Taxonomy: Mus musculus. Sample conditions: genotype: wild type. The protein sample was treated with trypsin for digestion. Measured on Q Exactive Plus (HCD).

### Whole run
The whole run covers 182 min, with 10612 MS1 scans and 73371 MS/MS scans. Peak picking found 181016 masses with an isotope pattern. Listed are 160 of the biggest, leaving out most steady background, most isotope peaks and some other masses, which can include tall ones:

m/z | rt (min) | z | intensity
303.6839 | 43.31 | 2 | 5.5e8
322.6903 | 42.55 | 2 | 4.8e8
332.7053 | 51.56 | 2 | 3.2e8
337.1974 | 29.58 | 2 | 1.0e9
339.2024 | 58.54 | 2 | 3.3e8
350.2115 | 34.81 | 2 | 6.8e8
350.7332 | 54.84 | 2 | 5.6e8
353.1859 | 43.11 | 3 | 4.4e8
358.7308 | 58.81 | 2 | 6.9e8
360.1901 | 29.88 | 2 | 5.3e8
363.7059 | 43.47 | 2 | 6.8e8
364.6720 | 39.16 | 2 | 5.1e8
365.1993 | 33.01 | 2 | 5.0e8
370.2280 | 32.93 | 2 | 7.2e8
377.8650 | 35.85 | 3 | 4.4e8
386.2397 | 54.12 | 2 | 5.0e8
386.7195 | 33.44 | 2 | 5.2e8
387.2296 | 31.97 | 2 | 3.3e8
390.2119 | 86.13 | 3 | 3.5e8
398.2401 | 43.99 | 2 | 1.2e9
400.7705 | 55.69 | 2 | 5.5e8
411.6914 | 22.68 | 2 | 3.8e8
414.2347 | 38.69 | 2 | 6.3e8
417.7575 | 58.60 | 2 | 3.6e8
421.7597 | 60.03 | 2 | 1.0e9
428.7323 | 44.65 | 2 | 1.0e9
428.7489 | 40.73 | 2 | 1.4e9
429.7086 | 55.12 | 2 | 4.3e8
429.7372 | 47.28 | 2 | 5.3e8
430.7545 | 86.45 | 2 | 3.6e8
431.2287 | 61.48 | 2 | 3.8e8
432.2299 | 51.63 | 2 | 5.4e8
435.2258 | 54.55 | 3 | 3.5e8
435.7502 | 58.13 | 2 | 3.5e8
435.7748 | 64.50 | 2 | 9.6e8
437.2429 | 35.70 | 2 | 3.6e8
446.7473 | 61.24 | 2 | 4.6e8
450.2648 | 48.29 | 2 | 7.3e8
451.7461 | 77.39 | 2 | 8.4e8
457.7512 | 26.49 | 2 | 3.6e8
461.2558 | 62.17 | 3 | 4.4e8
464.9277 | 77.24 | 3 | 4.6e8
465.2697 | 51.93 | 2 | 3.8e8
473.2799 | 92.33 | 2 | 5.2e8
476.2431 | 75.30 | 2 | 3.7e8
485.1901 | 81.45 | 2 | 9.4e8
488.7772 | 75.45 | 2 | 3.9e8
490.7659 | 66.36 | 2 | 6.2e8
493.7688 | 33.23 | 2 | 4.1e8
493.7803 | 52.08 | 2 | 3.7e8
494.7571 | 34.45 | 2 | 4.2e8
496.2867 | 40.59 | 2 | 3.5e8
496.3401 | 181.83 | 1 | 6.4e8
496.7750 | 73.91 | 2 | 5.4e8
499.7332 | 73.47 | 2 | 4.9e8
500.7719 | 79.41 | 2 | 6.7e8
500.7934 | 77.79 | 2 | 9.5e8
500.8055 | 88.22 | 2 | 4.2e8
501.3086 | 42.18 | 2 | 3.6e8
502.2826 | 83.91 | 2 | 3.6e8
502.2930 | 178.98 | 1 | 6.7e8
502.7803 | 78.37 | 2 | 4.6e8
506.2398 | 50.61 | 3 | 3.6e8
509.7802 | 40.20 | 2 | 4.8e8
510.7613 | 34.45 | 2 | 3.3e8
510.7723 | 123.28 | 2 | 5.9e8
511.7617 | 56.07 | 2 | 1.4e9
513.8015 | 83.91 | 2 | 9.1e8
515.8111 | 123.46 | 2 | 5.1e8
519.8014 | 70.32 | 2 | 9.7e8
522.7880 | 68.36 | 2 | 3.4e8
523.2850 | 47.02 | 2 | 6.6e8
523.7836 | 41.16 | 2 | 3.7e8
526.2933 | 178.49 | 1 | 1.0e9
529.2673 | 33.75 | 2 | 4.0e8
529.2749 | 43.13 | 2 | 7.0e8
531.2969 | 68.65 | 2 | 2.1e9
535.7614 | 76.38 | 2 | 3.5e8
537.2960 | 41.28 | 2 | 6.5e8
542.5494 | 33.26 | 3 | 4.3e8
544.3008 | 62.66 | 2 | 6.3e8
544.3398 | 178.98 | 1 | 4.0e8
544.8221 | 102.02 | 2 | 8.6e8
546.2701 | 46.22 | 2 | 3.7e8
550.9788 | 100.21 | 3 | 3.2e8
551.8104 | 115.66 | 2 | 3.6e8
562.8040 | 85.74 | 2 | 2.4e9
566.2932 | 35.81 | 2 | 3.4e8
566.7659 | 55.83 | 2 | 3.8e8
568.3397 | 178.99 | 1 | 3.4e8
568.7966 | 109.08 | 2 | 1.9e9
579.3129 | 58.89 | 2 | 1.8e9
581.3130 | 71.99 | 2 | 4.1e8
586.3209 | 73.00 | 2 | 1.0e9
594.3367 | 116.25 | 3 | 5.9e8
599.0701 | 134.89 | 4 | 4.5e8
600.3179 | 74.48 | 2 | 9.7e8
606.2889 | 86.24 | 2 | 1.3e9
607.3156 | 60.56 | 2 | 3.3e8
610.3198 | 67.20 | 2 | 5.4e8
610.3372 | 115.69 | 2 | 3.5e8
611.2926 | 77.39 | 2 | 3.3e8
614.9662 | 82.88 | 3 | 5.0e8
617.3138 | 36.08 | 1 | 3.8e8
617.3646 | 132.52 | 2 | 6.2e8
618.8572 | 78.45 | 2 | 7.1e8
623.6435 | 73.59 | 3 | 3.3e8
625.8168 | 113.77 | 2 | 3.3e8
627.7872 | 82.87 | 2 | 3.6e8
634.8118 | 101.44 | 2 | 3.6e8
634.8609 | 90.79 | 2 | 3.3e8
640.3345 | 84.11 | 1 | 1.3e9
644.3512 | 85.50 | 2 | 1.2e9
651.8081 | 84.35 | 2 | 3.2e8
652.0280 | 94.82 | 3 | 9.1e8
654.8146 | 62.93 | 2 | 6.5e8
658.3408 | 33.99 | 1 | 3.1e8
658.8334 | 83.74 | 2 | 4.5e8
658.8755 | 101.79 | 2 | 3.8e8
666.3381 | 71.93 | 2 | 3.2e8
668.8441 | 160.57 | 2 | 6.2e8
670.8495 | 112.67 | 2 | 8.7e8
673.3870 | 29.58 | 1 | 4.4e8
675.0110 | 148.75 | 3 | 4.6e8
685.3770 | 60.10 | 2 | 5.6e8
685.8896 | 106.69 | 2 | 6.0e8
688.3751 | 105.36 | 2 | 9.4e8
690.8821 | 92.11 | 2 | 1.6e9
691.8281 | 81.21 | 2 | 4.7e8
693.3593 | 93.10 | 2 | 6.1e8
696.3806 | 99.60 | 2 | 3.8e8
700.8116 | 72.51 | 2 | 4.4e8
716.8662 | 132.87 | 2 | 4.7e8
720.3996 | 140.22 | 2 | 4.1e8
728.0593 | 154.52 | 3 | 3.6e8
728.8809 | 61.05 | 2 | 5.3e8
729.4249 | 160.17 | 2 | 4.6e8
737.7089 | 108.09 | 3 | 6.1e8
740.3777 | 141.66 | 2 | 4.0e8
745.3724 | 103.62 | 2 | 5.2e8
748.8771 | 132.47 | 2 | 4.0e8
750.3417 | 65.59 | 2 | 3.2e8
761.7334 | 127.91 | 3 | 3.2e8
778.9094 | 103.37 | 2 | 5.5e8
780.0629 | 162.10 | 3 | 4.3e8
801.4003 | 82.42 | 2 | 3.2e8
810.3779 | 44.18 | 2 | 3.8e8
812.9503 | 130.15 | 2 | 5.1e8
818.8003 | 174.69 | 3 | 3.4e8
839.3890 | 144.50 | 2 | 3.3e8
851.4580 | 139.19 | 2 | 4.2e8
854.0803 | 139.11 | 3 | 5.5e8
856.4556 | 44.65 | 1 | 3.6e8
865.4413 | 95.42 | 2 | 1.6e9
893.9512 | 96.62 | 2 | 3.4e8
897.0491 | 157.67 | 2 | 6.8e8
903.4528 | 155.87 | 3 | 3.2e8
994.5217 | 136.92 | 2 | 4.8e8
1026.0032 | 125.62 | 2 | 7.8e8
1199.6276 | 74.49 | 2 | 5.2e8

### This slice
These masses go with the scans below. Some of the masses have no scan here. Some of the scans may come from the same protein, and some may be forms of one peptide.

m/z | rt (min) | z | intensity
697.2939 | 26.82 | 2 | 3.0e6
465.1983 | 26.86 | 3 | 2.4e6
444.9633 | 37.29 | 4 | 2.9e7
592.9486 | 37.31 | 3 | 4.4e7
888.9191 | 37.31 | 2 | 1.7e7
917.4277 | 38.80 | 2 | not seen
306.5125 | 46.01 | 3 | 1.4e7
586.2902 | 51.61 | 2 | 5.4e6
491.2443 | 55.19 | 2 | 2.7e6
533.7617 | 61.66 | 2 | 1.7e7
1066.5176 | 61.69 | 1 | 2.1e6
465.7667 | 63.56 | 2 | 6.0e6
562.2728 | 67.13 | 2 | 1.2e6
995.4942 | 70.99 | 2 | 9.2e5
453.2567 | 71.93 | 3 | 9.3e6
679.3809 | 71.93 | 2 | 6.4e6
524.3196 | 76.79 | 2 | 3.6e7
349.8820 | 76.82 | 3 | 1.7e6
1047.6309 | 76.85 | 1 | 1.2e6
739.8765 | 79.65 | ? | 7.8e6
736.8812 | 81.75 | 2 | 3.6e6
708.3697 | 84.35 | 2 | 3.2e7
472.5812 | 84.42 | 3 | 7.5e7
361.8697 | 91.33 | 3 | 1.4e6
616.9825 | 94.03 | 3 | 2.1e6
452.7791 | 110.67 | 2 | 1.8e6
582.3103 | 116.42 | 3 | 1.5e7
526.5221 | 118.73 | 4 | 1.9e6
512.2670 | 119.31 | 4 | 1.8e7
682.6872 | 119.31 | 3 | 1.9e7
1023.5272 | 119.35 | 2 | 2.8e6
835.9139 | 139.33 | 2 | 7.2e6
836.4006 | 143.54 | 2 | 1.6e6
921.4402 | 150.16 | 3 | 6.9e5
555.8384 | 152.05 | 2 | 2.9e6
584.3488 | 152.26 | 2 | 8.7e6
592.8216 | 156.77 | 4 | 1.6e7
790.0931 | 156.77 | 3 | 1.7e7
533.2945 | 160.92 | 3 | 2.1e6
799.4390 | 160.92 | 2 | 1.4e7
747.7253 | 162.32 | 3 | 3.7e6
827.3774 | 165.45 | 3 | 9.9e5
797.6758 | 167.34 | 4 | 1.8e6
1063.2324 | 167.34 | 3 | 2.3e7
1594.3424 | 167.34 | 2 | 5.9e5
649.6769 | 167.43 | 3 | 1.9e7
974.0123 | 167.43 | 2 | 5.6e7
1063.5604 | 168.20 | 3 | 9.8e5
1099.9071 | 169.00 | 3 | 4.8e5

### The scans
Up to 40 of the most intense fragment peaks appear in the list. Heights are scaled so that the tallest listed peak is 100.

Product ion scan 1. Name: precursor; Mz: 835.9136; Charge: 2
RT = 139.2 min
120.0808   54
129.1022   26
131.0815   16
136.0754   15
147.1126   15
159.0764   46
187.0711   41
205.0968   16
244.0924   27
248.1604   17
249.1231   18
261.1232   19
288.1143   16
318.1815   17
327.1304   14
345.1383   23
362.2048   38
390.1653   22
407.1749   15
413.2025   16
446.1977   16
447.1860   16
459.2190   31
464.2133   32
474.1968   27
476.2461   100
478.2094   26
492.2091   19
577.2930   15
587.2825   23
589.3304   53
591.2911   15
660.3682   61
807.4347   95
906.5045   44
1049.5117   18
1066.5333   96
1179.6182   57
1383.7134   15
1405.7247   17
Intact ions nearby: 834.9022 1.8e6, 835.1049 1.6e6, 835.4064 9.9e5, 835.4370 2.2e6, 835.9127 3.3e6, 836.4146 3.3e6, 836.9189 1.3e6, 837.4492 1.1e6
Match: TGEGFLC[+57.0215]VFAINNTK
Conf.: 0.99
What each peak is:
  147.1126 y1
  248.1604 y2
  362.2048 y3
  476.2461 y4
  589.3304 y5
  660.3682 y6
  807.4347 y7
  906.5045 y8
  1066.5333 y9
  1179.6182 y10
  1383.7134 y12
  159.0764 b2
  345.1383 b4
  492.2091 b5
  129.1022 y1-H2O
  459.2190 y4-NH3
  1049.5117 y9-NH3
  327.1304 b4-H2O
  474.1968 b5-H2O
  587.2825 b6-H2O
  131.0815 a2
  464.2133 a5
  187.0711 internal GE
  205.0968 internal GF
  244.0924 internal GEG
  318.1815 internal GFL
  407.1749 internal C[+57.0215]VF
  478.2094 internal GFLC[+57.0215]
  120.0808 immonium F

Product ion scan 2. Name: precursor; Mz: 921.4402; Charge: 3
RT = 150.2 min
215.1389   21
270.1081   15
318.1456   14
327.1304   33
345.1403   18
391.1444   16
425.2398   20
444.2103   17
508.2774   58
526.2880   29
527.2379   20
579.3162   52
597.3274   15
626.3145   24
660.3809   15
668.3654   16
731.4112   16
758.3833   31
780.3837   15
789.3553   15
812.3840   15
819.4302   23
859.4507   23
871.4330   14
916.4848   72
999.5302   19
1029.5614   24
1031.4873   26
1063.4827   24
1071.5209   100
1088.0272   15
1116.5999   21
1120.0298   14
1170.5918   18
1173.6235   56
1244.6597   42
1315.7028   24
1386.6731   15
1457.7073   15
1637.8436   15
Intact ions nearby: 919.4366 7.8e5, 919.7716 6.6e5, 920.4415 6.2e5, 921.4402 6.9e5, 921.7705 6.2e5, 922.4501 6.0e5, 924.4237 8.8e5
Match: no peptide assigned

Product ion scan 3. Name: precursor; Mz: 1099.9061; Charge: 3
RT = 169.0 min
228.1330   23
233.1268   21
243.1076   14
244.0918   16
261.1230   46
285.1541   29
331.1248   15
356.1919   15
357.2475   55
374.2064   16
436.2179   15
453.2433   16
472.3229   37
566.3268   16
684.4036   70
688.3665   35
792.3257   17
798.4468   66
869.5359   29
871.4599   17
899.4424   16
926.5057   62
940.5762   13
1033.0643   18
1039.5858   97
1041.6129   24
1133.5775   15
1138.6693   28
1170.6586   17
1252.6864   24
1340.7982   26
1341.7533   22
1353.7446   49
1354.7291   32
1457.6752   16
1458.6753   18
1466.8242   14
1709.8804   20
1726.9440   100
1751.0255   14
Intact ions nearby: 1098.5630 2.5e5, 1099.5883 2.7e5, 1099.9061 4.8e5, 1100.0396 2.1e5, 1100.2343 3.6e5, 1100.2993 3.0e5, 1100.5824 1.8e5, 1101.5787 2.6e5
Match: GQVLSVC[+57.0215]VEEEN[+0.9840]IIPYITNVLQNPDLALR
Conf.: 0.75
Also possible: GQVLSVC[+57.0215]VEEENIIPYITNVLQNPDLALR at M+1 (0.05)
What each peak is (best match):
  472.3229 y4
  684.4036 y6
  798.4468 y7
  926.5057 y8
  1039.5858 y9
  1138.6693 y10
  1252.6864 y11
  1353.7446 y12
  1466.8242 y13
  1726.9440 y15
  285.1541 b3
  1458.6753 b13
  566.3268 b6-H2O
  228.1330 internal QV
  233.1268 internal PY-CO
  243.1076 internal QN
  261.1230 internal PY
  356.1919 internal LQN
  374.2064 internal IPY
  453.2433 internal LQNP
  688.3665 internal PYITNV

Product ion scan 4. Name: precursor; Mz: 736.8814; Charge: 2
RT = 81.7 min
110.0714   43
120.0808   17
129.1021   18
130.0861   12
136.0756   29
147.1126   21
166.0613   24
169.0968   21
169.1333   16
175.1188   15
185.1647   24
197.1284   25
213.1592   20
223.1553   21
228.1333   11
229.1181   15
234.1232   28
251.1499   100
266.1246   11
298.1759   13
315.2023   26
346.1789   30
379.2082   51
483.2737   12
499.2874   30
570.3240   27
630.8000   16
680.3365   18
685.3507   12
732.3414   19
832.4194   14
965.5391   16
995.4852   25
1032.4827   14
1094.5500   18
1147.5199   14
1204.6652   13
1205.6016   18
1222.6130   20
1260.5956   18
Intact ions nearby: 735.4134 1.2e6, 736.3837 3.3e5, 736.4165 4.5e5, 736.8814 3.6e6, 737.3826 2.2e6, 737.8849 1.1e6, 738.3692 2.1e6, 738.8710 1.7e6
Match: IVLDNSVFSEH[+57.0215]R
Conf.: 0.65
Also possible: IVLDNSVFSE[+57.0215]HR (0.05)
What each peak is (best match):
  175.1188 y1
  732.3414 y5
  1032.4827 y8
  1147.5199 y9
  1260.5956 y10
  630.8000 y10^2
  680.3365 y11^2
  213.1592 b2
  185.1647 a2
  110.0714 immonium H
  120.0808 immonium F

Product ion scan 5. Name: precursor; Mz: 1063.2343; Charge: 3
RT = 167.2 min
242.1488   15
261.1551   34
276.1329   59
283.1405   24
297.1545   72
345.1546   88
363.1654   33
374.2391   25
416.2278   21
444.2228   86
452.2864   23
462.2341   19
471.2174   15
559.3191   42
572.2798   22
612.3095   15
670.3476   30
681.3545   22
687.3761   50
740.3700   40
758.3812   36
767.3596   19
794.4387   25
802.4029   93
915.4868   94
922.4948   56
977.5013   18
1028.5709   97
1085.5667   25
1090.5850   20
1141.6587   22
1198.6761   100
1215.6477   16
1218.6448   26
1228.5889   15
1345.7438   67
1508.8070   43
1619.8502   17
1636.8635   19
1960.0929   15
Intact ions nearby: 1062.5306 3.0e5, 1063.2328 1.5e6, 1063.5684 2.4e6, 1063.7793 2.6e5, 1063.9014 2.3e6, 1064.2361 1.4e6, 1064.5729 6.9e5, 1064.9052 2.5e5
Match: FQSVPAQPGQTSPLLQYFGILLDQGQLNK
Conf.: 0.99
What each peak is:
  261.1551 y2
  374.2391 y3
  559.3191 y5
  687.3761 y6
  802.4029 y7
  915.4868 y8
  1028.5709 y9
  1141.6587 y10
  1198.6761 y11
  1345.7438 y12
  1508.8070 y13
  1636.8635 y14
  1960.0929 y17
  1215.6477 y22^2
  276.1329 b2
  363.1654 b3
  462.2341 b4
  758.3812 b7
  1228.5889 b12
  670.3476 y6-NH3
  1619.8502 y14-NH3
  345.1546 b3-H2O
  444.2228 b4-H2O
  612.3095 b6-H2O
  740.3700 b7-H2O
  242.1488 internal LQ
  283.1405 internal QPG
  297.1545 internal PAQ
  452.2864 internal PLLQ
  471.2174 internal PGQTS

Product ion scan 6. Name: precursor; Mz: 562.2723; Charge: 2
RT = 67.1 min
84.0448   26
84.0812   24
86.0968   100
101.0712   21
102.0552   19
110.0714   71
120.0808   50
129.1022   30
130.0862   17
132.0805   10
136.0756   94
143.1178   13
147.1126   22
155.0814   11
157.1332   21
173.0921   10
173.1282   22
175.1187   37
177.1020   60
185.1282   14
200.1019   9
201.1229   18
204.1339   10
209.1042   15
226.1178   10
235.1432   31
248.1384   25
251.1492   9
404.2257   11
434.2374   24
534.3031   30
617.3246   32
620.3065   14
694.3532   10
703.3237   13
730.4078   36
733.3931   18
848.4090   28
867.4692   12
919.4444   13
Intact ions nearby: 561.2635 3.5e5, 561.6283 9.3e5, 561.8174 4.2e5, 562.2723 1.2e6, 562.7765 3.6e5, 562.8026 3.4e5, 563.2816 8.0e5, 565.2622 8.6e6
Match: [+57.0215]-FADLTDAASR
Conf.: 0.75
What each peak is:
  175.1187 y1
  404.2257 y4
  620.3065 y6
  733.3931 y7
  848.4090 y8
  919.4444 y9
  177.1020 a1
  248.1384 a2
  86.0968 immonium L/I
  120.0808 immonium F

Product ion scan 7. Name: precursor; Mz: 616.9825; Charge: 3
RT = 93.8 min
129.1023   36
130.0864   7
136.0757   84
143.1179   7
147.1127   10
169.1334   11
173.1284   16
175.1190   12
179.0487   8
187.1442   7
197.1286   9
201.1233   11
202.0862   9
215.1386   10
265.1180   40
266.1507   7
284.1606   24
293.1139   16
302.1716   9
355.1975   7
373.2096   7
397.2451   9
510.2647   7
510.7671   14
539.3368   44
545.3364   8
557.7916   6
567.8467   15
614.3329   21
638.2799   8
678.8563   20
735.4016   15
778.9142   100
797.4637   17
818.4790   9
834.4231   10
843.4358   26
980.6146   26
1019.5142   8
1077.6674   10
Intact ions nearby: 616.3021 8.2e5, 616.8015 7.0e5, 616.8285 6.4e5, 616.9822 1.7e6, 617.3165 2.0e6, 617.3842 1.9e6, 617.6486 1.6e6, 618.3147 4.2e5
Match: YESLELC[+57.0215]RPVLQQ[+0.9840]GR
Conf.: 0.45
Also possible: YESLELC[+57.0215]RPVLQ[+0.9840]QGR (0.40)
What each peak is (best match):
  175.1190 y1
  557.7916 y9^2
  614.3329 y10^2
  678.8563 y11^2
  735.4016 y12^2
  778.9142 y13^2
  843.4358 y14^2
  293.1139 b2
  834.4231 y14-H2O^2
  265.1180 a2
  169.1334 internal PV-CO
  173.1284 internal SL-CO
  197.1286 internal PV
  201.1233 internal SL
  136.0757 immonium Y

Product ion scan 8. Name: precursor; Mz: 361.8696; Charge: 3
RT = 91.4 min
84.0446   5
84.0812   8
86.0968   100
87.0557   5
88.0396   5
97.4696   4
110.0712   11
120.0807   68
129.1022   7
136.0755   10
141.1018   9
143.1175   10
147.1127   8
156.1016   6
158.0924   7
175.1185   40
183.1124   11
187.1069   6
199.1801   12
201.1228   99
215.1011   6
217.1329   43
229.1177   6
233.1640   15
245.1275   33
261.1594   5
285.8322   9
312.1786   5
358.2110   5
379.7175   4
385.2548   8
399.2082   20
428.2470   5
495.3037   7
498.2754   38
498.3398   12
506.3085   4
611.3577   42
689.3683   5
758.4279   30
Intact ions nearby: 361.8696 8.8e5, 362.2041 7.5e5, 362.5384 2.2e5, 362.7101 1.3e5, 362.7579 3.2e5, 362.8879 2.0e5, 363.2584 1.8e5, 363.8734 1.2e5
Match: DLPFIVSHR
Conf.: 0.99
What each peak is:
  175.1185 y1
  312.1786 y2
  399.2082 y3
  498.2754 y4
  611.3577 y5
  758.4279 y6
  379.7175 y6^2
  428.2470 y7^2
  285.8322 y7^3
  229.1177 b2
  158.0924 y1-NH3
  88.0396 a1
  201.1228 a2
  187.1069 internal VS
  217.1329 internal PF-CO
  233.1640 internal FI-CO
  245.1275 internal PF
  261.1594 internal FI
  358.2110 internal LPF
  86.0968 immonium L/I
  110.0712 immonium H
  120.0807 immonium F

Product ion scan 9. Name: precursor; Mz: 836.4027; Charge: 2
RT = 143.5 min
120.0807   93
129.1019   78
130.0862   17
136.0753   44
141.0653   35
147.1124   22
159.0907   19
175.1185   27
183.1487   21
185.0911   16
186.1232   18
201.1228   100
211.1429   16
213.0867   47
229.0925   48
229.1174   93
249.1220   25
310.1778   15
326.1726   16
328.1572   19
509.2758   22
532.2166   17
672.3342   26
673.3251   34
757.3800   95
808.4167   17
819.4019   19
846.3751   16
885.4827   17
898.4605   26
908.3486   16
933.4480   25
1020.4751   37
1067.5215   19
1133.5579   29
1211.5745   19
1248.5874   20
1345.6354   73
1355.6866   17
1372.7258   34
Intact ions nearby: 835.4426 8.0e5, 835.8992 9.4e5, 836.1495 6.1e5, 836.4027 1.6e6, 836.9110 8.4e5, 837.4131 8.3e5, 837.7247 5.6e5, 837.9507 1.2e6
Match: TGEGFLC[+57.0215]VFAIN[+0.9840]NTK
Conf.: 0.25
Also possible: TGEGFLC[+57.0215]VFAINN[+0.9840]TK (0.20)
What each peak is (best match):
  147.1124 y1
  808.4167 y7
  1067.5215 y9
  757.3800 y13^2
  129.1019 y1-H2O
  130.0862 y1-NH3
  141.0653 b2-H2O
  846.3751 b8-H2O
  120.0807 immonium F

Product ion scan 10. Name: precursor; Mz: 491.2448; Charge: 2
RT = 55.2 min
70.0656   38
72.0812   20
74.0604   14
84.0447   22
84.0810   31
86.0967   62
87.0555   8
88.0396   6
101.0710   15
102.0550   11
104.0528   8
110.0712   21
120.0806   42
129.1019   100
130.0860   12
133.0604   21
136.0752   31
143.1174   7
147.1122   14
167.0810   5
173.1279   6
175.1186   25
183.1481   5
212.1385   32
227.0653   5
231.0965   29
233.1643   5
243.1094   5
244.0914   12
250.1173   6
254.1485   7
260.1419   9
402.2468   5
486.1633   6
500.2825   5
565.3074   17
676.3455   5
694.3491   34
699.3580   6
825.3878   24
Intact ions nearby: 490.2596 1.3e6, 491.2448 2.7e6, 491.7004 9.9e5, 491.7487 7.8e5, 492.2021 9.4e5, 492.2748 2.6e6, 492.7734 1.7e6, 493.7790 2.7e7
Match: [+57.0215]-VMEYINR
Conf.: 0.90
What each peak is:
  175.1186 y1
  402.2468 y3
  565.3074 y4
  694.3491 y5
  825.3878 y6
  676.3455 y5-H2O
  129.1019 a1
  260.1419 a2
  72.0812 immonium V
  84.0447 immonium E-H2O
  86.0967 immonium L/I
  87.0555 immonium N
  102.0550 immonium E
  104.0528 immonium M
  136.0752 immonium Y

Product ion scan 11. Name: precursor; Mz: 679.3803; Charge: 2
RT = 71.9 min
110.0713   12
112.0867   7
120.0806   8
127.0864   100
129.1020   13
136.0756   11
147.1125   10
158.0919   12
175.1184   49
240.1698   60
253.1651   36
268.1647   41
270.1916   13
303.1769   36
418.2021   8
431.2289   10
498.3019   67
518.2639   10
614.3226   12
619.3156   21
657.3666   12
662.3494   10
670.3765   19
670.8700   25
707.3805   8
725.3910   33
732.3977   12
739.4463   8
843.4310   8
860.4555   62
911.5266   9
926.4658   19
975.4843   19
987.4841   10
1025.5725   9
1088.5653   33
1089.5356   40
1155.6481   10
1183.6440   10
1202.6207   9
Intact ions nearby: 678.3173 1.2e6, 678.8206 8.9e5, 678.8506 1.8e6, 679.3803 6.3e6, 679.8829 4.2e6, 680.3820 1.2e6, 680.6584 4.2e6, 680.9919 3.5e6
Match: LRLDQLTANSAR
Conf.: 0.99
What each peak is:
  175.1184 y1
  518.2639 y5
  619.3156 y6
  732.3977 y7
  860.4555 y8
  975.4843 y9
  1088.5653 y10
  270.1916 b2
  498.3019 b4
  739.4463 b6
  911.5266 b8
  1025.5725 b9
  1183.6440 b11
  158.0919 y1-NH3
  843.4310 y8-NH3
  614.3226 y11-NH3^2
  253.1651 b2-NH3
  1155.6481 a11
  670.3765 precursor-H2O^2
  670.8700 precursor-NH3^2
  112.0867 immonium R-NH3

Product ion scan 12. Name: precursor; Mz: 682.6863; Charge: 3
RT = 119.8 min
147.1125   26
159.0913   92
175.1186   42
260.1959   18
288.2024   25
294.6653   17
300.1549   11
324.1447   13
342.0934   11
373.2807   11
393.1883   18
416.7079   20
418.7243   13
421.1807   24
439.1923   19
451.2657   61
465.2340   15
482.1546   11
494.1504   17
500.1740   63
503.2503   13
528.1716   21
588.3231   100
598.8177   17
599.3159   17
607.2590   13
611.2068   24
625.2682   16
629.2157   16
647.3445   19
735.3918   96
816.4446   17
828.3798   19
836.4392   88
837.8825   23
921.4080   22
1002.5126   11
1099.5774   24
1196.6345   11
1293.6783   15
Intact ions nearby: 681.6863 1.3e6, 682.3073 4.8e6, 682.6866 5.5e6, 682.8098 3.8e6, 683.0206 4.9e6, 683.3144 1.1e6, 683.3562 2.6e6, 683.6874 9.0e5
Match: ETAHWKPPPWNDVDILK
Conf.: 0.99
What each peak is:
  147.1125 y1
  260.1959 y2
  373.2807 y3
  816.4446 y7
  1099.5774 y9
  1196.6345 y10
  598.8177 y10^2
  1293.6783 y11
  647.3445 y11^2
  439.1923 b4
  625.2682 b5
  421.1807 b4-H2O
  607.2590 b5-H2O
  416.7079 b7-H2O^2
  465.2340 b8-H2O^2
  828.3798 b14-H2O^2
  159.0913 immonium W
  599.3159 y10^2 M+1

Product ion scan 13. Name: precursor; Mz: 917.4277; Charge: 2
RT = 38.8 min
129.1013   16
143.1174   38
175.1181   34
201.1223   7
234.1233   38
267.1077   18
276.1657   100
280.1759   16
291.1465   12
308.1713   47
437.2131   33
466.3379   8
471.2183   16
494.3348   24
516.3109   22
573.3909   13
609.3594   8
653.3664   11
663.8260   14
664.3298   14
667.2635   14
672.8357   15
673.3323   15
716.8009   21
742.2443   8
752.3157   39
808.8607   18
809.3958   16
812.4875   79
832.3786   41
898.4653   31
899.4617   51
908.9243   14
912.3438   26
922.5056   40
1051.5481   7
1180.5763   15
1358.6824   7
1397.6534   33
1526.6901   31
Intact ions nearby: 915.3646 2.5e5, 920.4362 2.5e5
Match: [+57.0215]-IHEGC[+57.0215]EEPATHNALAK
Conf.: 0.70
Also possible: IH[+57.0215]EGC[+57.0215]EEPATHNALAK (0.10)
What each peak is (best match):
  516.3109 y5
  653.3664 y6
  922.5056 y9
  1051.5481 y10
  1180.5763 y11
  1397.6534 y13
  1526.6901 y14
  832.3786 y15^2
  308.1713 b2
  437.2131 b3
  912.3438 b7
  716.8009 b12^2
  752.3157 b13^2
  808.8607 b14^2
  129.1013 y1-H2O
  201.1223 y2-NH3
  143.1174 a1
  280.1759 a2
  908.9243 precursor-NH3^2
  267.1077 internal HE

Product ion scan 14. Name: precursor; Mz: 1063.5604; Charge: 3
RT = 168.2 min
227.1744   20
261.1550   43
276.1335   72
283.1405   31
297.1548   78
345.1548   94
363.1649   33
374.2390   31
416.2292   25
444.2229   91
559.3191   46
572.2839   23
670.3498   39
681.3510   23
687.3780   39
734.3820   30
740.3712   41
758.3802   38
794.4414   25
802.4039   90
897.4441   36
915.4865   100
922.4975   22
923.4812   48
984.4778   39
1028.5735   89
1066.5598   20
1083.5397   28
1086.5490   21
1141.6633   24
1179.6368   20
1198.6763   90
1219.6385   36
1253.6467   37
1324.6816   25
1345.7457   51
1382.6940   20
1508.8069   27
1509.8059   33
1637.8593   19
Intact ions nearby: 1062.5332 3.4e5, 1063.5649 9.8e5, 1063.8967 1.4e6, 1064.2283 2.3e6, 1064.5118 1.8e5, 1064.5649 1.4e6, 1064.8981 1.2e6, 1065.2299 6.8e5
Relative to scan 5, the neutral mass is about 0.98 Da heavier. Recurring here: scan 5's y6, y7, y8, y9, y10, y11, y12 and y13. Shifted by that mass: that scan's y14 to 1637.8593.
Match: FQSVPAQPGQTSPLLQ[+0.9840]YFGILLDQGQLNK
Conf.: 0.75
Also possible: FQSVPAQPGQTSPLLQYFGILLDQGQLNK at M+1 (0.15); FQSVPAQPGQ[+0.9840]TSPLLQYFGILLDQGQLNK (0.10)
What each peak is (best match):
  261.1550 y2
  374.2390 y3
  559.3191 y5
  687.3780 y6
  802.4039 y7
  915.4865 y8
  1028.5735 y9
  1141.6633 y10
  1198.6763 y11
  1345.7457 y12
  1508.8069 y13
  1637.8593 y14
  276.1335 b2
  363.1649 b3
  758.3802 b7
  670.3498 y6-NH3
  1066.5598 y19-NH3^2
  345.1548 b3-H2O
  444.2229 b4-H2O
  740.3712 b7-H2O
  227.1744 internal LL
  283.1405 internal QPG
  297.1548 internal PAQ
  1509.8059 y13 M+1

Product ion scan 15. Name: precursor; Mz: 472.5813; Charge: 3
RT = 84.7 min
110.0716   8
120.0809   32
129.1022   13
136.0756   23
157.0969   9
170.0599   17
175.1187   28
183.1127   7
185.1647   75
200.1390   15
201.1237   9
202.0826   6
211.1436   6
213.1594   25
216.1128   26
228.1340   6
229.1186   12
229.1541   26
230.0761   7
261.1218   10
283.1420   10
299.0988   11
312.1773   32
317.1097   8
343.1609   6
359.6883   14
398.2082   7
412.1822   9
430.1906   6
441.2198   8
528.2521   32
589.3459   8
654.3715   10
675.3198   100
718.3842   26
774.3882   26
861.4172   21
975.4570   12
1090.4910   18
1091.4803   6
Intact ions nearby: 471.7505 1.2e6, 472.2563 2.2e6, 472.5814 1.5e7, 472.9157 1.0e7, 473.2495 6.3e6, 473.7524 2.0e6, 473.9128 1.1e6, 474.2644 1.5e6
Match: IVLDNSVFSEHR
Conf.: 0.99
What each peak is:
  175.1187 y1
  312.1773 y2
  441.2198 y3
  528.2521 y4
  675.3198 y5
  774.3882 y6
  861.4172 y7
  975.4570 y8
  1090.4910 y9
  213.1594 b2
  185.1647 a2
  201.1237 internal LD-CO
  202.0826 internal NS
  229.1186 internal LD
  230.0761 internal DN
  299.0988 internal DNS-H2O
  317.1097 internal DNS
  343.1609 internal LDN
  430.1906 internal LDNS
  110.0716 immonium H
  120.0809 immonium F

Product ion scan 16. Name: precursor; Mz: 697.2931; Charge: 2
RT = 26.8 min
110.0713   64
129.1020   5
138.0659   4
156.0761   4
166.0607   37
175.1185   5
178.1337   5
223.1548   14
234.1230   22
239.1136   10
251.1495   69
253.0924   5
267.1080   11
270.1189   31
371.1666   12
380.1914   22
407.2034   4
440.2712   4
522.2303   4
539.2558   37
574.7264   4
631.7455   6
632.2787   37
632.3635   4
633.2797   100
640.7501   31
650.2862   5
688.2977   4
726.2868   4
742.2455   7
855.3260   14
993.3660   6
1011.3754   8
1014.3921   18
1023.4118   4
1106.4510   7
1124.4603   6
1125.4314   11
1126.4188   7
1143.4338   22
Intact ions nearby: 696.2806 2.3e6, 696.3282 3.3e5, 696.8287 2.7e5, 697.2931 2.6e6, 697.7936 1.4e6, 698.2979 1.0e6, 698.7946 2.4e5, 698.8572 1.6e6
Match: IHEGC[+57.0215]EEPATHN
Conf.: 0.99
What each peak is:
  270.1189 y2
  371.1666 y3
  539.2558 y5
  1014.3921 y9
  1143.4338 y10
  640.7501 y11^2
  251.1495 b2
  380.1914 b3
  726.2868 b6
  855.3260 b7
  1023.4118 b9
  1124.4603 b10
  253.0924 y2-NH3
  522.2303 y5-NH3
  650.2862 y6-H2O
  1125.4314 y10-H2O
  631.7455 y11-H2O^2
  1106.4510 b10-H2O
  223.1548 a2
  239.1136 internal TH
  267.1080 internal HE
  407.2034 internal PATH
  110.0713 immonium H

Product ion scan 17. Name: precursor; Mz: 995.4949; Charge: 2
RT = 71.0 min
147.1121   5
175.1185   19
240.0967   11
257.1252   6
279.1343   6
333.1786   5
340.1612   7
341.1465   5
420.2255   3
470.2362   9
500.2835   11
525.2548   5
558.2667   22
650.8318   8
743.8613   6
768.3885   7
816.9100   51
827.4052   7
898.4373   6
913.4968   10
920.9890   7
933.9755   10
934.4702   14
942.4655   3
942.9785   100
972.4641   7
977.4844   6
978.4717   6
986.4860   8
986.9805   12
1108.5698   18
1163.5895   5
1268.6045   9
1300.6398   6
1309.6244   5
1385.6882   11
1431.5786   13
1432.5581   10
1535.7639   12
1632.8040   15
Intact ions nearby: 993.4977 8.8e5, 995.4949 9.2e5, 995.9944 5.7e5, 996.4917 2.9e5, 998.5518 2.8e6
Match: QQTPPGLC[+57.0215]PLAGNSVHADK
Conf.: 0.99
What each peak is:
  147.1121 y1
  333.1786 y3
  470.2362 y4
  827.4052 y8
  898.4373 y9
  1108.5698 y11
  1268.6045 y12
  1535.7639 y15
  768.3885 y15^2
  1632.8040 y16
  816.9100 y16^2
  257.1252 b2
  1163.5895 b11
  240.0967 b2-NH3
  340.1612 b3-H2O
  341.1465 b3-NH3
  986.4860 precursor-H2O^2
  986.9805 precursor-NH3^2

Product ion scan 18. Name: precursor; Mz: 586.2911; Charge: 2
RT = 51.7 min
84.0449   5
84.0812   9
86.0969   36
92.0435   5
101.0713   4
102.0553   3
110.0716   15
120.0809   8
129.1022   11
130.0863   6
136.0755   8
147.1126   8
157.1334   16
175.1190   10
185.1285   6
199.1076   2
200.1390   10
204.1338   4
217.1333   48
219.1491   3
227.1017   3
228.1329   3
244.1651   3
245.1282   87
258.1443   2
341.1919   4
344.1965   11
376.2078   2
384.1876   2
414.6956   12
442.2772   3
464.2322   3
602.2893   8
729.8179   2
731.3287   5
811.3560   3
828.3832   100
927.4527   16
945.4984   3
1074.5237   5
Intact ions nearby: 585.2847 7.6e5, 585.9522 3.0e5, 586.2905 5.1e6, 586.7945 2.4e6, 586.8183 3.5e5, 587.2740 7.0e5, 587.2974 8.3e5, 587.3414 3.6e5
Match: PFVPENSPER
Conf.: 0.99
What each peak is:
  175.1190 y1
  602.2893 y5
  731.3287 y6
  828.3832 y7
  414.6956 y7^2
  927.4527 y8
  464.2322 y8^2
  1074.5237 y9
  245.1282 b2
  344.1965 b3
  384.1876 y3-NH3
  811.3560 y7-NH3
  217.1333 a2
  199.1076 internal PE-CO
  227.1017 internal PE
  84.0449 immonium E-H2O
  102.0553 immonium E
  120.0809 immonium F

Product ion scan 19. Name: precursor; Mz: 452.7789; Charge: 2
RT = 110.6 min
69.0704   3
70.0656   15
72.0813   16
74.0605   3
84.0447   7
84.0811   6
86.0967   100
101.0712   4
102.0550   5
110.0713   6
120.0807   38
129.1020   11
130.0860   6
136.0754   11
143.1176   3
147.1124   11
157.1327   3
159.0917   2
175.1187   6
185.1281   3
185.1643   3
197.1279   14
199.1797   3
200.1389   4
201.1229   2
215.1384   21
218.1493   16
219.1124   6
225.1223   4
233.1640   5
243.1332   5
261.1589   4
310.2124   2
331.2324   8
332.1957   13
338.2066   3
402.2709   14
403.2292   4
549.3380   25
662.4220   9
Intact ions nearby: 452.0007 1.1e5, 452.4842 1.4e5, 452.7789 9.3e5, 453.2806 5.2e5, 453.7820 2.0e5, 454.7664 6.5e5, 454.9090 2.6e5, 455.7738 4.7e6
Match: ELIFALAK
Conf.: 0.99
What each peak is:
  147.1124 y1
  218.1493 y2
  331.2324 y3
  402.2709 y4
  549.3380 y5
  662.4220 y6
  243.1332 b2
  129.1020 y1-H2O
  130.0860 y1-NH3
  200.1389 y2-H2O
  201.1229 y2-NH3
  225.1223 b2-H2O
  338.2066 b3-H2O
  102.0550 a1
  215.1384 a2
  157.1327 internal AL-CO
  185.1281 internal AL
  219.1124 internal FA
  233.1640 internal IF-CO
  261.1589 internal IF
  332.1957 internal IFA
  84.0447 immonium E-H2O
  84.0811 immonium K-NH3
  86.0967 immonium L/I
  120.0807 immonium F

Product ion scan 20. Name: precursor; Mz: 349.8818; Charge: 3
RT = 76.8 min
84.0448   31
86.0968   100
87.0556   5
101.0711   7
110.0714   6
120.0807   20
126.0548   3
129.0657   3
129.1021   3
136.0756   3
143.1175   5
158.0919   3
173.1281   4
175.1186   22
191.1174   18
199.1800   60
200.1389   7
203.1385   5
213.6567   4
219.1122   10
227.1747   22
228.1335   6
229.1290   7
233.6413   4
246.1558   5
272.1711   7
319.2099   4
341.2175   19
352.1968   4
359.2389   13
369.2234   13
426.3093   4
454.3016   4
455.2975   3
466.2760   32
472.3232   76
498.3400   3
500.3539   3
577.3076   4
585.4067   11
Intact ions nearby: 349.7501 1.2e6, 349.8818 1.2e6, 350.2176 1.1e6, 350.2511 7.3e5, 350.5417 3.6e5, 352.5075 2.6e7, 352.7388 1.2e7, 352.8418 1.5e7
Match: LLNIQPPPR
Conf.: 0.99
What each peak is:
  175.1186 y1
  272.1711 y2
  369.2234 y3
  466.2760 y4
  233.6413 y4^2
  227.1747 b2
  341.2175 b3
  454.3016 b4
  158.0919 y1-NH3
  352.1968 y3-NH3
  577.3076 y5-NH3
  199.1800 a2
  426.3093 a4
  200.1389 internal LN-CO
  228.1335 internal LN
  84.0448 immonium Q-NH3
  86.0968 immonium L/I
  87.0556 immonium N
  101.0711 immonium Q

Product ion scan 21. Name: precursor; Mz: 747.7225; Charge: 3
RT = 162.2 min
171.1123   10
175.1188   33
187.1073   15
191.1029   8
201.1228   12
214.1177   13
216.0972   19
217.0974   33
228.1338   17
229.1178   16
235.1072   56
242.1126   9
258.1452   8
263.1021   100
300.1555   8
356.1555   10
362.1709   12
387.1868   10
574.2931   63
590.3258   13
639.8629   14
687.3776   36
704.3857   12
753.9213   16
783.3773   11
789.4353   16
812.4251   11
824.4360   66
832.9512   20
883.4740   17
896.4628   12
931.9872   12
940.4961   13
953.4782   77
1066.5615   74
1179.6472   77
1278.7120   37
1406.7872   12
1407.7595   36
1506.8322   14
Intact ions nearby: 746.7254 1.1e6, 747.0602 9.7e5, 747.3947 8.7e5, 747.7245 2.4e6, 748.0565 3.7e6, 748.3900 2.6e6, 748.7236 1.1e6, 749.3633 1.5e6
Match: FDVNTSAVQ[+0.9840]VLIEHIGNLDR
Conf.: 0.99
What each peak is:
  175.1188 y1
  574.2931 y5
  687.3776 y6
  824.4360 y7
  953.4782 y8
  1066.5615 y9
  1179.6472 y10
  590.3258 y10^2
  1278.7120 y11
  639.8629 y11^2
  1407.7595 y12
  704.3857 y12^2
  1506.8322 y13
  753.9213 y13^2
  789.4353 y14^2
  832.9512 y15^2
  883.4740 y16^2
  940.4961 y17^2
  263.1021 b2
  362.1709 b3
  931.9872 y17-NH3^2
  235.1072 a2
  171.1123 internal AV
  201.1228 internal VQ[+0.9840]-CO
  214.1177 internal VN
  216.0972 internal NT
  228.1338 internal NL
  229.1178 internal VQ[+0.9840]
  258.1452 internal SAV
  300.1555 internal AVQ[+0.9840]
  387.1868 internal SAVQ[+0.9840]

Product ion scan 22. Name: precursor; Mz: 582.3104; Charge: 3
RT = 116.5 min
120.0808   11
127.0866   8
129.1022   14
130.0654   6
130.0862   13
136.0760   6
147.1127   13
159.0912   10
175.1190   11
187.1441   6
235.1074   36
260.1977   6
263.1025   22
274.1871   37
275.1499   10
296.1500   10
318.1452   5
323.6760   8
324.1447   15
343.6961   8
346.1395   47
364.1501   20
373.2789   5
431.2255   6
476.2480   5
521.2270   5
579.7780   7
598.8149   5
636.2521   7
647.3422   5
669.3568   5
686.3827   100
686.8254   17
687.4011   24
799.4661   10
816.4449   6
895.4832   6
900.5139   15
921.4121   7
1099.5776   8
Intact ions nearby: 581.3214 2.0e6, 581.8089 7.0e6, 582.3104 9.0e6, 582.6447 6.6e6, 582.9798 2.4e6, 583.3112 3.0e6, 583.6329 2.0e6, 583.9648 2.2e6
Against scan 12, this peptide measures about 301.13 Da lighter. Recurring here: scan 12's y1, y2, y3, y7, y9, y10^2 and y11^2. Shifted by that mass: that scan's b5 to 324.1447 (b2 here).
Match: HWKPPPWNDVDILK
Conf.: 0.99
What each peak is:
  147.1127 y1
  260.1977 y2
  373.2789 y3
  187.1441 y3^2
  816.4449 y7
  1099.5776 y9
  598.8149 y10^2
  647.3422 y11^2
  324.1447 b2
  275.1499 b4^2
  323.6760 b5^2
  579.7780 b9^2
  686.8254 b11^2
  129.1022 y1-H2O
  130.0862 y1-NH3
  296.1500 a2
  159.0912 immonium W

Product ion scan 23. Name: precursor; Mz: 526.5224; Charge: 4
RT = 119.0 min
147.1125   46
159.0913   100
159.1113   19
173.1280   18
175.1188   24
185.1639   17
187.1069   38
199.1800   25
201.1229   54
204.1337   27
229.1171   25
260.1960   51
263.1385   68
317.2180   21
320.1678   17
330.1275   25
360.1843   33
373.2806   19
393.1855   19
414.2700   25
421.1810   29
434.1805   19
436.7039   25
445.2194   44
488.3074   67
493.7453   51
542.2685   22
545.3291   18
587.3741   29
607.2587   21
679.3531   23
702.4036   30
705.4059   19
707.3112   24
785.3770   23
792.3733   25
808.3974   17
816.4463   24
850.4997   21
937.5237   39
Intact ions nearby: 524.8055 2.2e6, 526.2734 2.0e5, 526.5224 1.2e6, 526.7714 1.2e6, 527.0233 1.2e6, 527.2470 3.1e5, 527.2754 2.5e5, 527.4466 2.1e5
Match: ETAHWK[+57.0215]PPPWNDVDILK
Conf.: 0.30
What each peak is:
  147.1125 y1
  260.1960 y2
  373.2806 y3
  488.3074 y4
  587.3741 y5
  702.4036 y6
  816.4463 y7
  421.1810 b4-H2O
  607.2587 b5-H2O
  792.3733 b6-H2O
  445.2194 b7-H2O^2
  493.7453 b8-H2O^2
  542.2685 b9-H2O^2
  201.1229 internal DI-CO
  229.1171 internal DI
  330.1275 internal DVD
  707.3112 internal PPPWND
  159.0913 immonium W

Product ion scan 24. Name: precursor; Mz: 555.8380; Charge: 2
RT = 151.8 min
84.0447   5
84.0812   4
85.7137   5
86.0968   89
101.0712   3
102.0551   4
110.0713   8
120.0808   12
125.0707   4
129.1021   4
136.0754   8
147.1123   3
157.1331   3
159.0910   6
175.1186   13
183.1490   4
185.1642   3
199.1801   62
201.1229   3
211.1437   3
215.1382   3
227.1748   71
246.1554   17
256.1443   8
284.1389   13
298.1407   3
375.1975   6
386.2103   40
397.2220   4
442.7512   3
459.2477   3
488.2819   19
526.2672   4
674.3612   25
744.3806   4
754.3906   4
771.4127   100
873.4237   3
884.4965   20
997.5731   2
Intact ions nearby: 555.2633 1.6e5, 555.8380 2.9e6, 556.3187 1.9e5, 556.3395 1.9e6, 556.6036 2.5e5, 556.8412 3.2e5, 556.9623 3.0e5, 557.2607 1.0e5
Match: LLLPWLEAR
Conf.: 0.99
What each peak is:
  175.1186 y1
  246.1554 y2
  375.1975 y3
  488.2819 y4
  674.3612 y5
  771.4127 y6
  386.2103 y6^2
  884.4965 y7
  442.7512 y7^2
  997.5731 y8
  227.1748 b2
  754.3906 y6-NH3
  199.1801 a2
  183.1490 internal LP-CO
  211.1437 internal LP
  256.1443 internal PW-CO
  284.1389 internal PW
  397.2220 internal LPW
  526.2672 internal PWLE
  84.0447 immonium E-H2O
  86.0968 immonium L/I
  102.0551 immonium E
  159.0910 immonium W

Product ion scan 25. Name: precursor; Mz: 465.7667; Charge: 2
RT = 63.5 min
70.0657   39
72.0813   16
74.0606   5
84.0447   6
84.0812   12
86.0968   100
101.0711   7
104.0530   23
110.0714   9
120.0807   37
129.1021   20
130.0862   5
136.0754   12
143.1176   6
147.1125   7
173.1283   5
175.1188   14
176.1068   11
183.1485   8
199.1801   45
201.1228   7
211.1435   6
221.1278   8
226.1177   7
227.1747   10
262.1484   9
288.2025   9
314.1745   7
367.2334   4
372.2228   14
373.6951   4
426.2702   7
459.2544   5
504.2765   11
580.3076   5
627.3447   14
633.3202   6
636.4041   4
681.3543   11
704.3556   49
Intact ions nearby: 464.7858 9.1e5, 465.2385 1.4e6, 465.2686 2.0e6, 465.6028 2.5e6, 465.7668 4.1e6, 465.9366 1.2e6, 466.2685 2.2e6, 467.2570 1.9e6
Match: LIAELESR
Conf.: 0.98
What each peak is:
  175.1188 y1
  262.1484 y2
  504.2765 y4
  633.3202 y5
  704.3556 y6
  227.1747 b2
  199.1801 a2
  84.0447 immonium E-H2O
  86.0968 immonium L/I

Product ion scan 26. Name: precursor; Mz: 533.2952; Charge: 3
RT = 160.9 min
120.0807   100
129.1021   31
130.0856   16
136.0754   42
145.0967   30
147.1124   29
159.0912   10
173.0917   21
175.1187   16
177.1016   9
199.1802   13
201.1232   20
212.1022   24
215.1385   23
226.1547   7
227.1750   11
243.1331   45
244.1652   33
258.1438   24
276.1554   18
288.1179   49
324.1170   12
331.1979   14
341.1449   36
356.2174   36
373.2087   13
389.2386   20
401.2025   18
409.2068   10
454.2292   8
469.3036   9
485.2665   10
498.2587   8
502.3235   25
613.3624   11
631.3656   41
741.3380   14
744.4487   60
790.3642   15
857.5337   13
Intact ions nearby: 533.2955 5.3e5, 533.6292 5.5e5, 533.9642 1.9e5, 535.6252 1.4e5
Match: TADLPNELIELLEK
Conf.: 0.99
What each peak is:
  147.1124 y1
  276.1554 y2
  389.2386 y3
  502.3235 y4
  631.3656 y5
  744.4487 y6
  857.5337 y7
  173.0917 b2
  288.1179 b3
  401.2025 b4
  498.2587 b5
  741.3380 b7
  129.1021 y1-H2O
  130.0856 y1-NH3
  258.1438 y2-H2O
  145.0967 a2
  373.2087 a4
  199.1802 internal LI-CO
  212.1022 internal PN
  215.1385 internal EL-CO
  227.1750 internal LI
  243.1331 internal EL
  341.1449 internal PNE
  356.2174 internal ELI
  454.2292 internal LPNE
  469.3036 internal LIEL

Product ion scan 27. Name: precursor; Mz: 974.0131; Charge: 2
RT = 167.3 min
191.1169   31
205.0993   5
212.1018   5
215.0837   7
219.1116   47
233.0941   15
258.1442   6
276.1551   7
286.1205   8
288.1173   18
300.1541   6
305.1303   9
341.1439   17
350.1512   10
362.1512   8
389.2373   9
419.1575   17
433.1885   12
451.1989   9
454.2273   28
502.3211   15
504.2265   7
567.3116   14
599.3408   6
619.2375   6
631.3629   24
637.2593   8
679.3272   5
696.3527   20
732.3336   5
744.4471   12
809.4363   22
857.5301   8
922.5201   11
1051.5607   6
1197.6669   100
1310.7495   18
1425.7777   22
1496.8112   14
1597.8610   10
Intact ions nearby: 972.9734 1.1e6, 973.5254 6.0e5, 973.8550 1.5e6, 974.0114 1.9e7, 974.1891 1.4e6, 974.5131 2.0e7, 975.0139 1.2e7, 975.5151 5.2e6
Relative to scan 26, the neutral mass is about 349.15 Da heavier. Recurring here: scan 26's y2, y3, y4, y5, y6 and y7. Moved by the same mass: scan 26's b3 to 637.2593 (b6 here).
Match: AFMTADLPNELIELLEK
Conf.: 0.99
What each peak is:
  276.1551 y2
  389.2373 y3
  502.3211 y4
  631.3629 y5
  744.4471 y6
  857.5301 y7
  1197.6669 y10
  599.3408 y10^2
  1310.7495 y11
  1425.7777 y12
  1496.8112 y13
  1597.8610 y14
  219.1116 b2
  350.1512 b3
  451.1989 b4
  637.2593 b6
  258.1442 y2-H2O
  433.1885 b4-H2O
  504.2265 b5-H2O
  732.3336 b7-H2O
  191.1169 a2
  205.0993 internal MT-CO
  212.1018 internal PN
  215.0837 internal MT-H2O
  233.0941 internal MT
  288.1173 internal TAD
  300.1541 internal ADL
  341.1439 internal PNE
  419.1575 internal MTAD
  454.2273 internal LPNE
  567.3116 internal PNELI
  696.3527 internal PNELIE

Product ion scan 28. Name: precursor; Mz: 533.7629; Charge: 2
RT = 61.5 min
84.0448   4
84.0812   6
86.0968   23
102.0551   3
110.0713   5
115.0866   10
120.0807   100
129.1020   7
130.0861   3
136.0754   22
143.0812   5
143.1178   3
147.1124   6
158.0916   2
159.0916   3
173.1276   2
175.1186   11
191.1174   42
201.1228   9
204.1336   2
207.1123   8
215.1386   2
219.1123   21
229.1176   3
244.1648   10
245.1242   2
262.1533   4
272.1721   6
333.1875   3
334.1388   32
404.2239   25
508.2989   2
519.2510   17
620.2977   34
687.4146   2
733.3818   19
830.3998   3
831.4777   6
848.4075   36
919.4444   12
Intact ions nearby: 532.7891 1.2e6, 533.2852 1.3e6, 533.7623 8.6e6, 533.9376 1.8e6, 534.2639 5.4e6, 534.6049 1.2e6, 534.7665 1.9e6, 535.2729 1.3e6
Match: FADLTDAASR
Conf.: 0.99
What each peak is:
  175.1186 y1
  262.1533 y2
  333.1875 y3
  404.2239 y4
  519.2510 y5
  620.2977 y6
  733.3818 y7
  848.4075 y8
  919.4444 y9
  219.1123 b2
  334.1388 b3
  158.0916 y1-NH3
  245.1242 y2-NH3
  830.3998 y8-H2O
  191.1174 a2
  115.0866 internal AA-CO
  143.0812 internal AA
  201.1228 internal DL-CO
  215.1386 internal LT
  229.1176 internal DL
  86.0968 immonium L/I
  120.0807 immonium F

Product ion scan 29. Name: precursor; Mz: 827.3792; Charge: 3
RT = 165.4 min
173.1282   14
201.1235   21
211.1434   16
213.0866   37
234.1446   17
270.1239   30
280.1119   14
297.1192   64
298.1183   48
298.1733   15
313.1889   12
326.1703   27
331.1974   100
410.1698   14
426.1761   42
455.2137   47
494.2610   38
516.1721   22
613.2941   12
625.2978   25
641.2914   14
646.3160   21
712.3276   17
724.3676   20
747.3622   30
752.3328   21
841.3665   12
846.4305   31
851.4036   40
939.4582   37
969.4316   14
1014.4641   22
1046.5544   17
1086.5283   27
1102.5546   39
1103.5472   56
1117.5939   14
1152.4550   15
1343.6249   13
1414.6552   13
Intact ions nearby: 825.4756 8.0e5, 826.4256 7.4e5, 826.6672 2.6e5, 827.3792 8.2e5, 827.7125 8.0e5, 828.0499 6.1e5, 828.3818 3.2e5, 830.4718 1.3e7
Match: [-17.0265]-QWQPDIEWAEQFSGAVMYPSK
Conf.: 0.99
What each peak is:
  234.1446 y2
  331.1974 y3
  494.2610 y4
  625.2978 y5
  724.3676 y6
  939.4582 y9
  1086.5283 y10
  1343.6249 y12
  1414.6552 y13
  298.1183 b2
  426.1761 b3
  313.1889 y3-H2O
  270.1239 a2
  213.0866 internal PD
  326.1703 internal PDI
  455.2137 internal PDIE
  641.2914 internal PDIEW
  712.3276 internal PDIEWA

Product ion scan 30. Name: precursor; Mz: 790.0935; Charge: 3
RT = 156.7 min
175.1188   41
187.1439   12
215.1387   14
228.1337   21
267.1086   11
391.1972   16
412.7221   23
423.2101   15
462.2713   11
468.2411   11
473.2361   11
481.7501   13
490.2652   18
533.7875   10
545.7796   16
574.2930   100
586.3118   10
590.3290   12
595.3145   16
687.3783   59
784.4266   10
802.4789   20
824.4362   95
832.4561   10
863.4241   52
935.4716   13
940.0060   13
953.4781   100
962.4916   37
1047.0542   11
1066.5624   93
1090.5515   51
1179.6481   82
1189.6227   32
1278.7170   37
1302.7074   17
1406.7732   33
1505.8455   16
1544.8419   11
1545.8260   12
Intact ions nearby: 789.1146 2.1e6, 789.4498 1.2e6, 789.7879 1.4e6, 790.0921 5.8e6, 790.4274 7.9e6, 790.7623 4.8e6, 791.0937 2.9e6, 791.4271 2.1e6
Against scan 21, this peptide measures about 127.11 Da heavier. Recurring here: scan 21's y5, y6, y7, y8, y9, y10, y10^2 and y11.
Match: KFDVNTSAVQVLIEHIGNLDR
Conf.: 0.99
What each peak is:
  175.1188 y1
  574.2930 y5
  687.3783 y6
  824.4362 y7
  412.7221 y7^2
  953.4781 y8
  1066.5624 y9
  533.7875 y9^2
  1179.6481 y10
  590.3290 y10^2
  1278.7170 y11
  1406.7732 y12
  1505.8455 y13
  832.4561 y15^2
  940.0060 y17^2
  1047.0542 y19^2
  391.1972 b3
  490.2652 b4
  863.4241 b8
  962.4916 b9
  481.7501 b9^2
  1090.5515 b10
  545.7796 b10^2
  1189.6227 b11
  595.3145 b11^2
  1302.7074 b12
  1544.8419 b14
  935.4716 y8-H2O
  468.2411 y8-H2O^2
  473.2361 b4-NH3
  423.2101 b8-H2O^2
  586.3118 b11-H2O^2
  462.2713 a4
  228.1337 internal VQ
  267.1086 internal EH

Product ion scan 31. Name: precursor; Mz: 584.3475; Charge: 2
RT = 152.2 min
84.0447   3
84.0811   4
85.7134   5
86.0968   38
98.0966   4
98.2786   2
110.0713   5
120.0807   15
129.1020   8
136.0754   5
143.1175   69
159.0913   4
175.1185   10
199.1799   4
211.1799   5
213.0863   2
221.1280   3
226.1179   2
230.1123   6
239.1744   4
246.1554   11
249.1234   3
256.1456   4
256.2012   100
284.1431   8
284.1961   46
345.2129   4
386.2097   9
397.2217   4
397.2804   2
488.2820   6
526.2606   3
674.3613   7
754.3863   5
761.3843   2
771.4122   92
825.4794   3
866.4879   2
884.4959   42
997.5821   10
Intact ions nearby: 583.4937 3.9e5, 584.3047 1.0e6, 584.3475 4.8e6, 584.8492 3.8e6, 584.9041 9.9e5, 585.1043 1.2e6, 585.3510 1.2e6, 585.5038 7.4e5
Against scan 24, the neutral mass is about 57.02 Da heavier. Recurring here: that scan's y1, y2, y4, y5, y6, y6^2, y7 and y8. Moved by the same mass: scan 24's b2 to 284.1961.
Match: [+57.0215]-LLLPWLEAR
Conf.: 0.80
What each peak is:
  175.1185 y1
  246.1554 y2
  488.2820 y4
  674.3613 y5
  771.4122 y6
  386.2097 y6^2
  884.4959 y7
  997.5821 y8
  284.1961 b2
  397.2804 b3
  754.3863 y6-NH3
  866.4879 y7-H2O
  143.1175 a1
  256.2012 a2
  397.2217 internal LPW
  526.2606 internal PWLE
  84.0447 immonium E-H2O
  86.0968 immonium L/I
  159.0913 immonium W

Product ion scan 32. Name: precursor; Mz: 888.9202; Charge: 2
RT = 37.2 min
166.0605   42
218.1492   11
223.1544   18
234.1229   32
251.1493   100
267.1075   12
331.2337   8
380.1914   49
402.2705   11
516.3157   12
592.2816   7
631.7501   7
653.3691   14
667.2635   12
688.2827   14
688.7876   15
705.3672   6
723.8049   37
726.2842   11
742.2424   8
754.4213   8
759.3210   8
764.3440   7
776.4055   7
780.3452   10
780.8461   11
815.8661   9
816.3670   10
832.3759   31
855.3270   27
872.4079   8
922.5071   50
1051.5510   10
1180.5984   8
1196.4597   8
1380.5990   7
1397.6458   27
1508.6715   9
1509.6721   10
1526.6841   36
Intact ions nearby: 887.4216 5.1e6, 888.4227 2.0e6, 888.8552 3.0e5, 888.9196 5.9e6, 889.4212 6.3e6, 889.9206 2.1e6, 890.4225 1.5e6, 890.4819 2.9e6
Relative to scan 16, the neutral mass is about 383.25 Da heavier. Recurring here: that scan's b2, b3, b6 and b7. Moved by the same mass: that scan's y2 to 653.3691 (y6 here), y3 to 754.4213 (y7 here), y5 to 922.5071 (y9 here), y9 to 1397.6458 (y13 here), y10 to 1526.6841 (y14 here).
Match: IHEGC[+57.0215]EEPATHNALAK
Conf.: 0.99
What each peak is:
  218.1492 y2
  331.2337 y3
  402.2705 y4
  516.3157 y5
  653.3691 y6
  754.4213 y7
  922.5071 y9
  1051.5510 y10
  1180.5984 y11
  1397.6458 y13
  1526.6841 y14
  832.3759 y15^2
  251.1493 b2
  380.1914 b3
  726.2842 b6
  855.3270 b7
  688.2827 b12^2
  723.8049 b13^2
  780.3452 b14^2
  815.8661 b15^2
  1508.6715 y14-H2O
  1509.6721 y14-NH3
  223.1544 a2
  267.1075 internal HE
  592.2816 internal PATHNA
  688.7876 b12^2 M+1
  780.8461 b14^2 M+1
  816.3670 b15^2 M+1

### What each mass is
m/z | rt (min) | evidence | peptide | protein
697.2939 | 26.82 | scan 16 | IHEGC[+57.0215]EEPATHN | Cltc
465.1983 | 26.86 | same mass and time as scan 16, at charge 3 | IHEGC[+57.0215]EEPATHN | Cltc
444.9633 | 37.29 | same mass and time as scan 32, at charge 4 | IHEGC[+57.0215]EEPATHNALAK | Cltc
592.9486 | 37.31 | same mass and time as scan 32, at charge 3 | IHEGC[+57.0215]EEPATHNALAK | Cltc
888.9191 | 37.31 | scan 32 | IHEGC[+57.0215]EEPATHNALAK | Cltc
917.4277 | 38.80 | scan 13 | [+57.0215]-IHEGC[+57.0215]EEPATHNALAK (uncertain) | Cltc, if the peptide is right
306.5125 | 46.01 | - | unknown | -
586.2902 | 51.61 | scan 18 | PFVPENSPER | Surf1
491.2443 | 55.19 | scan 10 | [+57.0215]-VMEYINR | Cltc
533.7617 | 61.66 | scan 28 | FADLTDAASR | Gfap
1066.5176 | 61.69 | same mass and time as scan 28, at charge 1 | FADLTDAASR | Gfap
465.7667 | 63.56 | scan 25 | LIAELESR | Surf1
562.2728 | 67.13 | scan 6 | [+57.0215]-FADLTDAASR (uncertain) | Gfap, if the peptide is right
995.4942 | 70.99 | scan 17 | QQTPPGLC[+57.0215]PLAGNSVHADK | Rexo2
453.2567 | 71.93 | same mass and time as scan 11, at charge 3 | LRLDQLTANSAR | Gfap
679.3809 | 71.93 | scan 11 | LRLDQLTANSAR | Gfap
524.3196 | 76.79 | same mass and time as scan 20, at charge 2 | LLNIQPPPR | Ndufs2
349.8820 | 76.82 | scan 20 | LLNIQPPPR | Ndufs2
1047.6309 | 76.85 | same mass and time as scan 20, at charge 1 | LLNIQPPPR | Ndufs2
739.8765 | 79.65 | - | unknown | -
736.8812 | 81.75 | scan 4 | IVLDNSVFSEH[+57.0215]R (uncertain) | Cltc, if the peptide is right
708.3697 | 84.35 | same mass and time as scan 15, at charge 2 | IVLDNSVFSEHR | Cltc
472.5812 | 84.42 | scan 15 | IVLDNSVFSEHR | Cltc
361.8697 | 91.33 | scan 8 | DLPFIVSHR | Tpp2
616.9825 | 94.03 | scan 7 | YESLELC[+57.0215]RPVLQQ[+0.9840]GR (site uncertain) | Cltc
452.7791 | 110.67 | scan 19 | ELIFALAK | Cltc
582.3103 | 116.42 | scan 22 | HWKPPPWNDVDILK | Ndufs2
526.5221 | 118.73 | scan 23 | ETAHWK[+57.0215]PPPWNDVDILK (only a guess) | Ndufs2, if the peptide is right
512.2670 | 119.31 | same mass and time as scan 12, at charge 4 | ETAHWKPPPWNDVDILK | Ndufs2
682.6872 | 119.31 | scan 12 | ETAHWKPPPWNDVDILK | Ndufs2
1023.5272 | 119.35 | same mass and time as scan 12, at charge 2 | ETAHWKPPPWNDVDILK | Ndufs2
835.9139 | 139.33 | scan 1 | TGEGFLC[+57.0215]VFAINNTK | Hras (or a close relative)
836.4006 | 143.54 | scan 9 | TGEGFLC[+57.0215]VFAIN[+0.9840]NTK (only a guess) | Hras (or a close relative), if the peptide is right
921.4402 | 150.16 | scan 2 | unknown | -
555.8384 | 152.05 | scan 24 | LLLPWLEAR | Cltc
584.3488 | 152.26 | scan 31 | [+57.0215]-LLLPWLEAR (uncertain) | Cltc, if the peptide is right
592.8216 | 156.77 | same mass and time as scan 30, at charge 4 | KFDVNTSAVQVLIEHIGNLDR | Cltc
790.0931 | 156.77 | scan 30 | KFDVNTSAVQVLIEHIGNLDR | Cltc
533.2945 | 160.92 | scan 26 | TADLPNELIELLEK | Cltc
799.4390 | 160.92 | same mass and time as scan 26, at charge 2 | TADLPNELIELLEK | Cltc
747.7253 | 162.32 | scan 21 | FDVNTSAVQ[+0.9840]VLIEHIGNLDR | Cltc
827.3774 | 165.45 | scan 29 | [-17.0265]-QWQPDIEWAEQFSGAVMYPSK | Ndufs2
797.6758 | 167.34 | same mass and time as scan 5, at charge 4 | FQSVPAQPGQTSPLLQYFGILLDQGQLNK | Cltc
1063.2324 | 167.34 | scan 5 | FQSVPAQPGQTSPLLQYFGILLDQGQLNK | Cltc
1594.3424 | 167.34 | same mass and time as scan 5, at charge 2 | FQSVPAQPGQTSPLLQYFGILLDQGQLNK | Cltc
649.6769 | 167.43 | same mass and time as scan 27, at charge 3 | AFMTADLPNELIELLEK | Cltc
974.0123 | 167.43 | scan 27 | AFMTADLPNELIELLEK | Cltc
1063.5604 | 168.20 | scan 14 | FQSVPAQPGQTSPLLQ[+0.9840]YFGILLDQGQLNK (modification uncertain) | Cltc
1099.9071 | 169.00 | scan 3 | GQVLSVC[+57.0215]VEEEN[+0.9840]IIPYITNVLQNPDLALR (uncertain) | Cltc, if the peptide is right

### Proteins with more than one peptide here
- Scans 5, 7, 10, 14, 15, 16, 19, 21, 24, 26, 27, 30 and 32: 12 peptides of Clathrin heavy chain 1 (Cltc, Q68FD5). These scans cover residues 401-444, 857-881, 994-1022, 1040-1046, 1074-1094 and 1172-1179 of its 1675 residues. Scans 3, 4, 13 and 31 may belong here too.
- Scans 11 and 28: 2 peptides of Glial fibrillary acidic protein (Gfap, P03995). These scans cover residues 122-133 and 258-267 of its 430 residues. Scan 6 may belong here too.
- Scans 12, 20, 22 and 29: 4 peptides of NADH dehydrogenase [ubiquinone] iron-sulfur protein 2, mitochondrial (Ndufs2, Q91WD5). These scans cover residues 36-73 and 158-166 of its 463 residues. Scan 23 may belong here too.
- Scans 18 and 25: 2 peptides of Surfeit locus protein 1 (Surf1, P09925). These scans cover residues 97-104 and 221-230 of its 306 residues.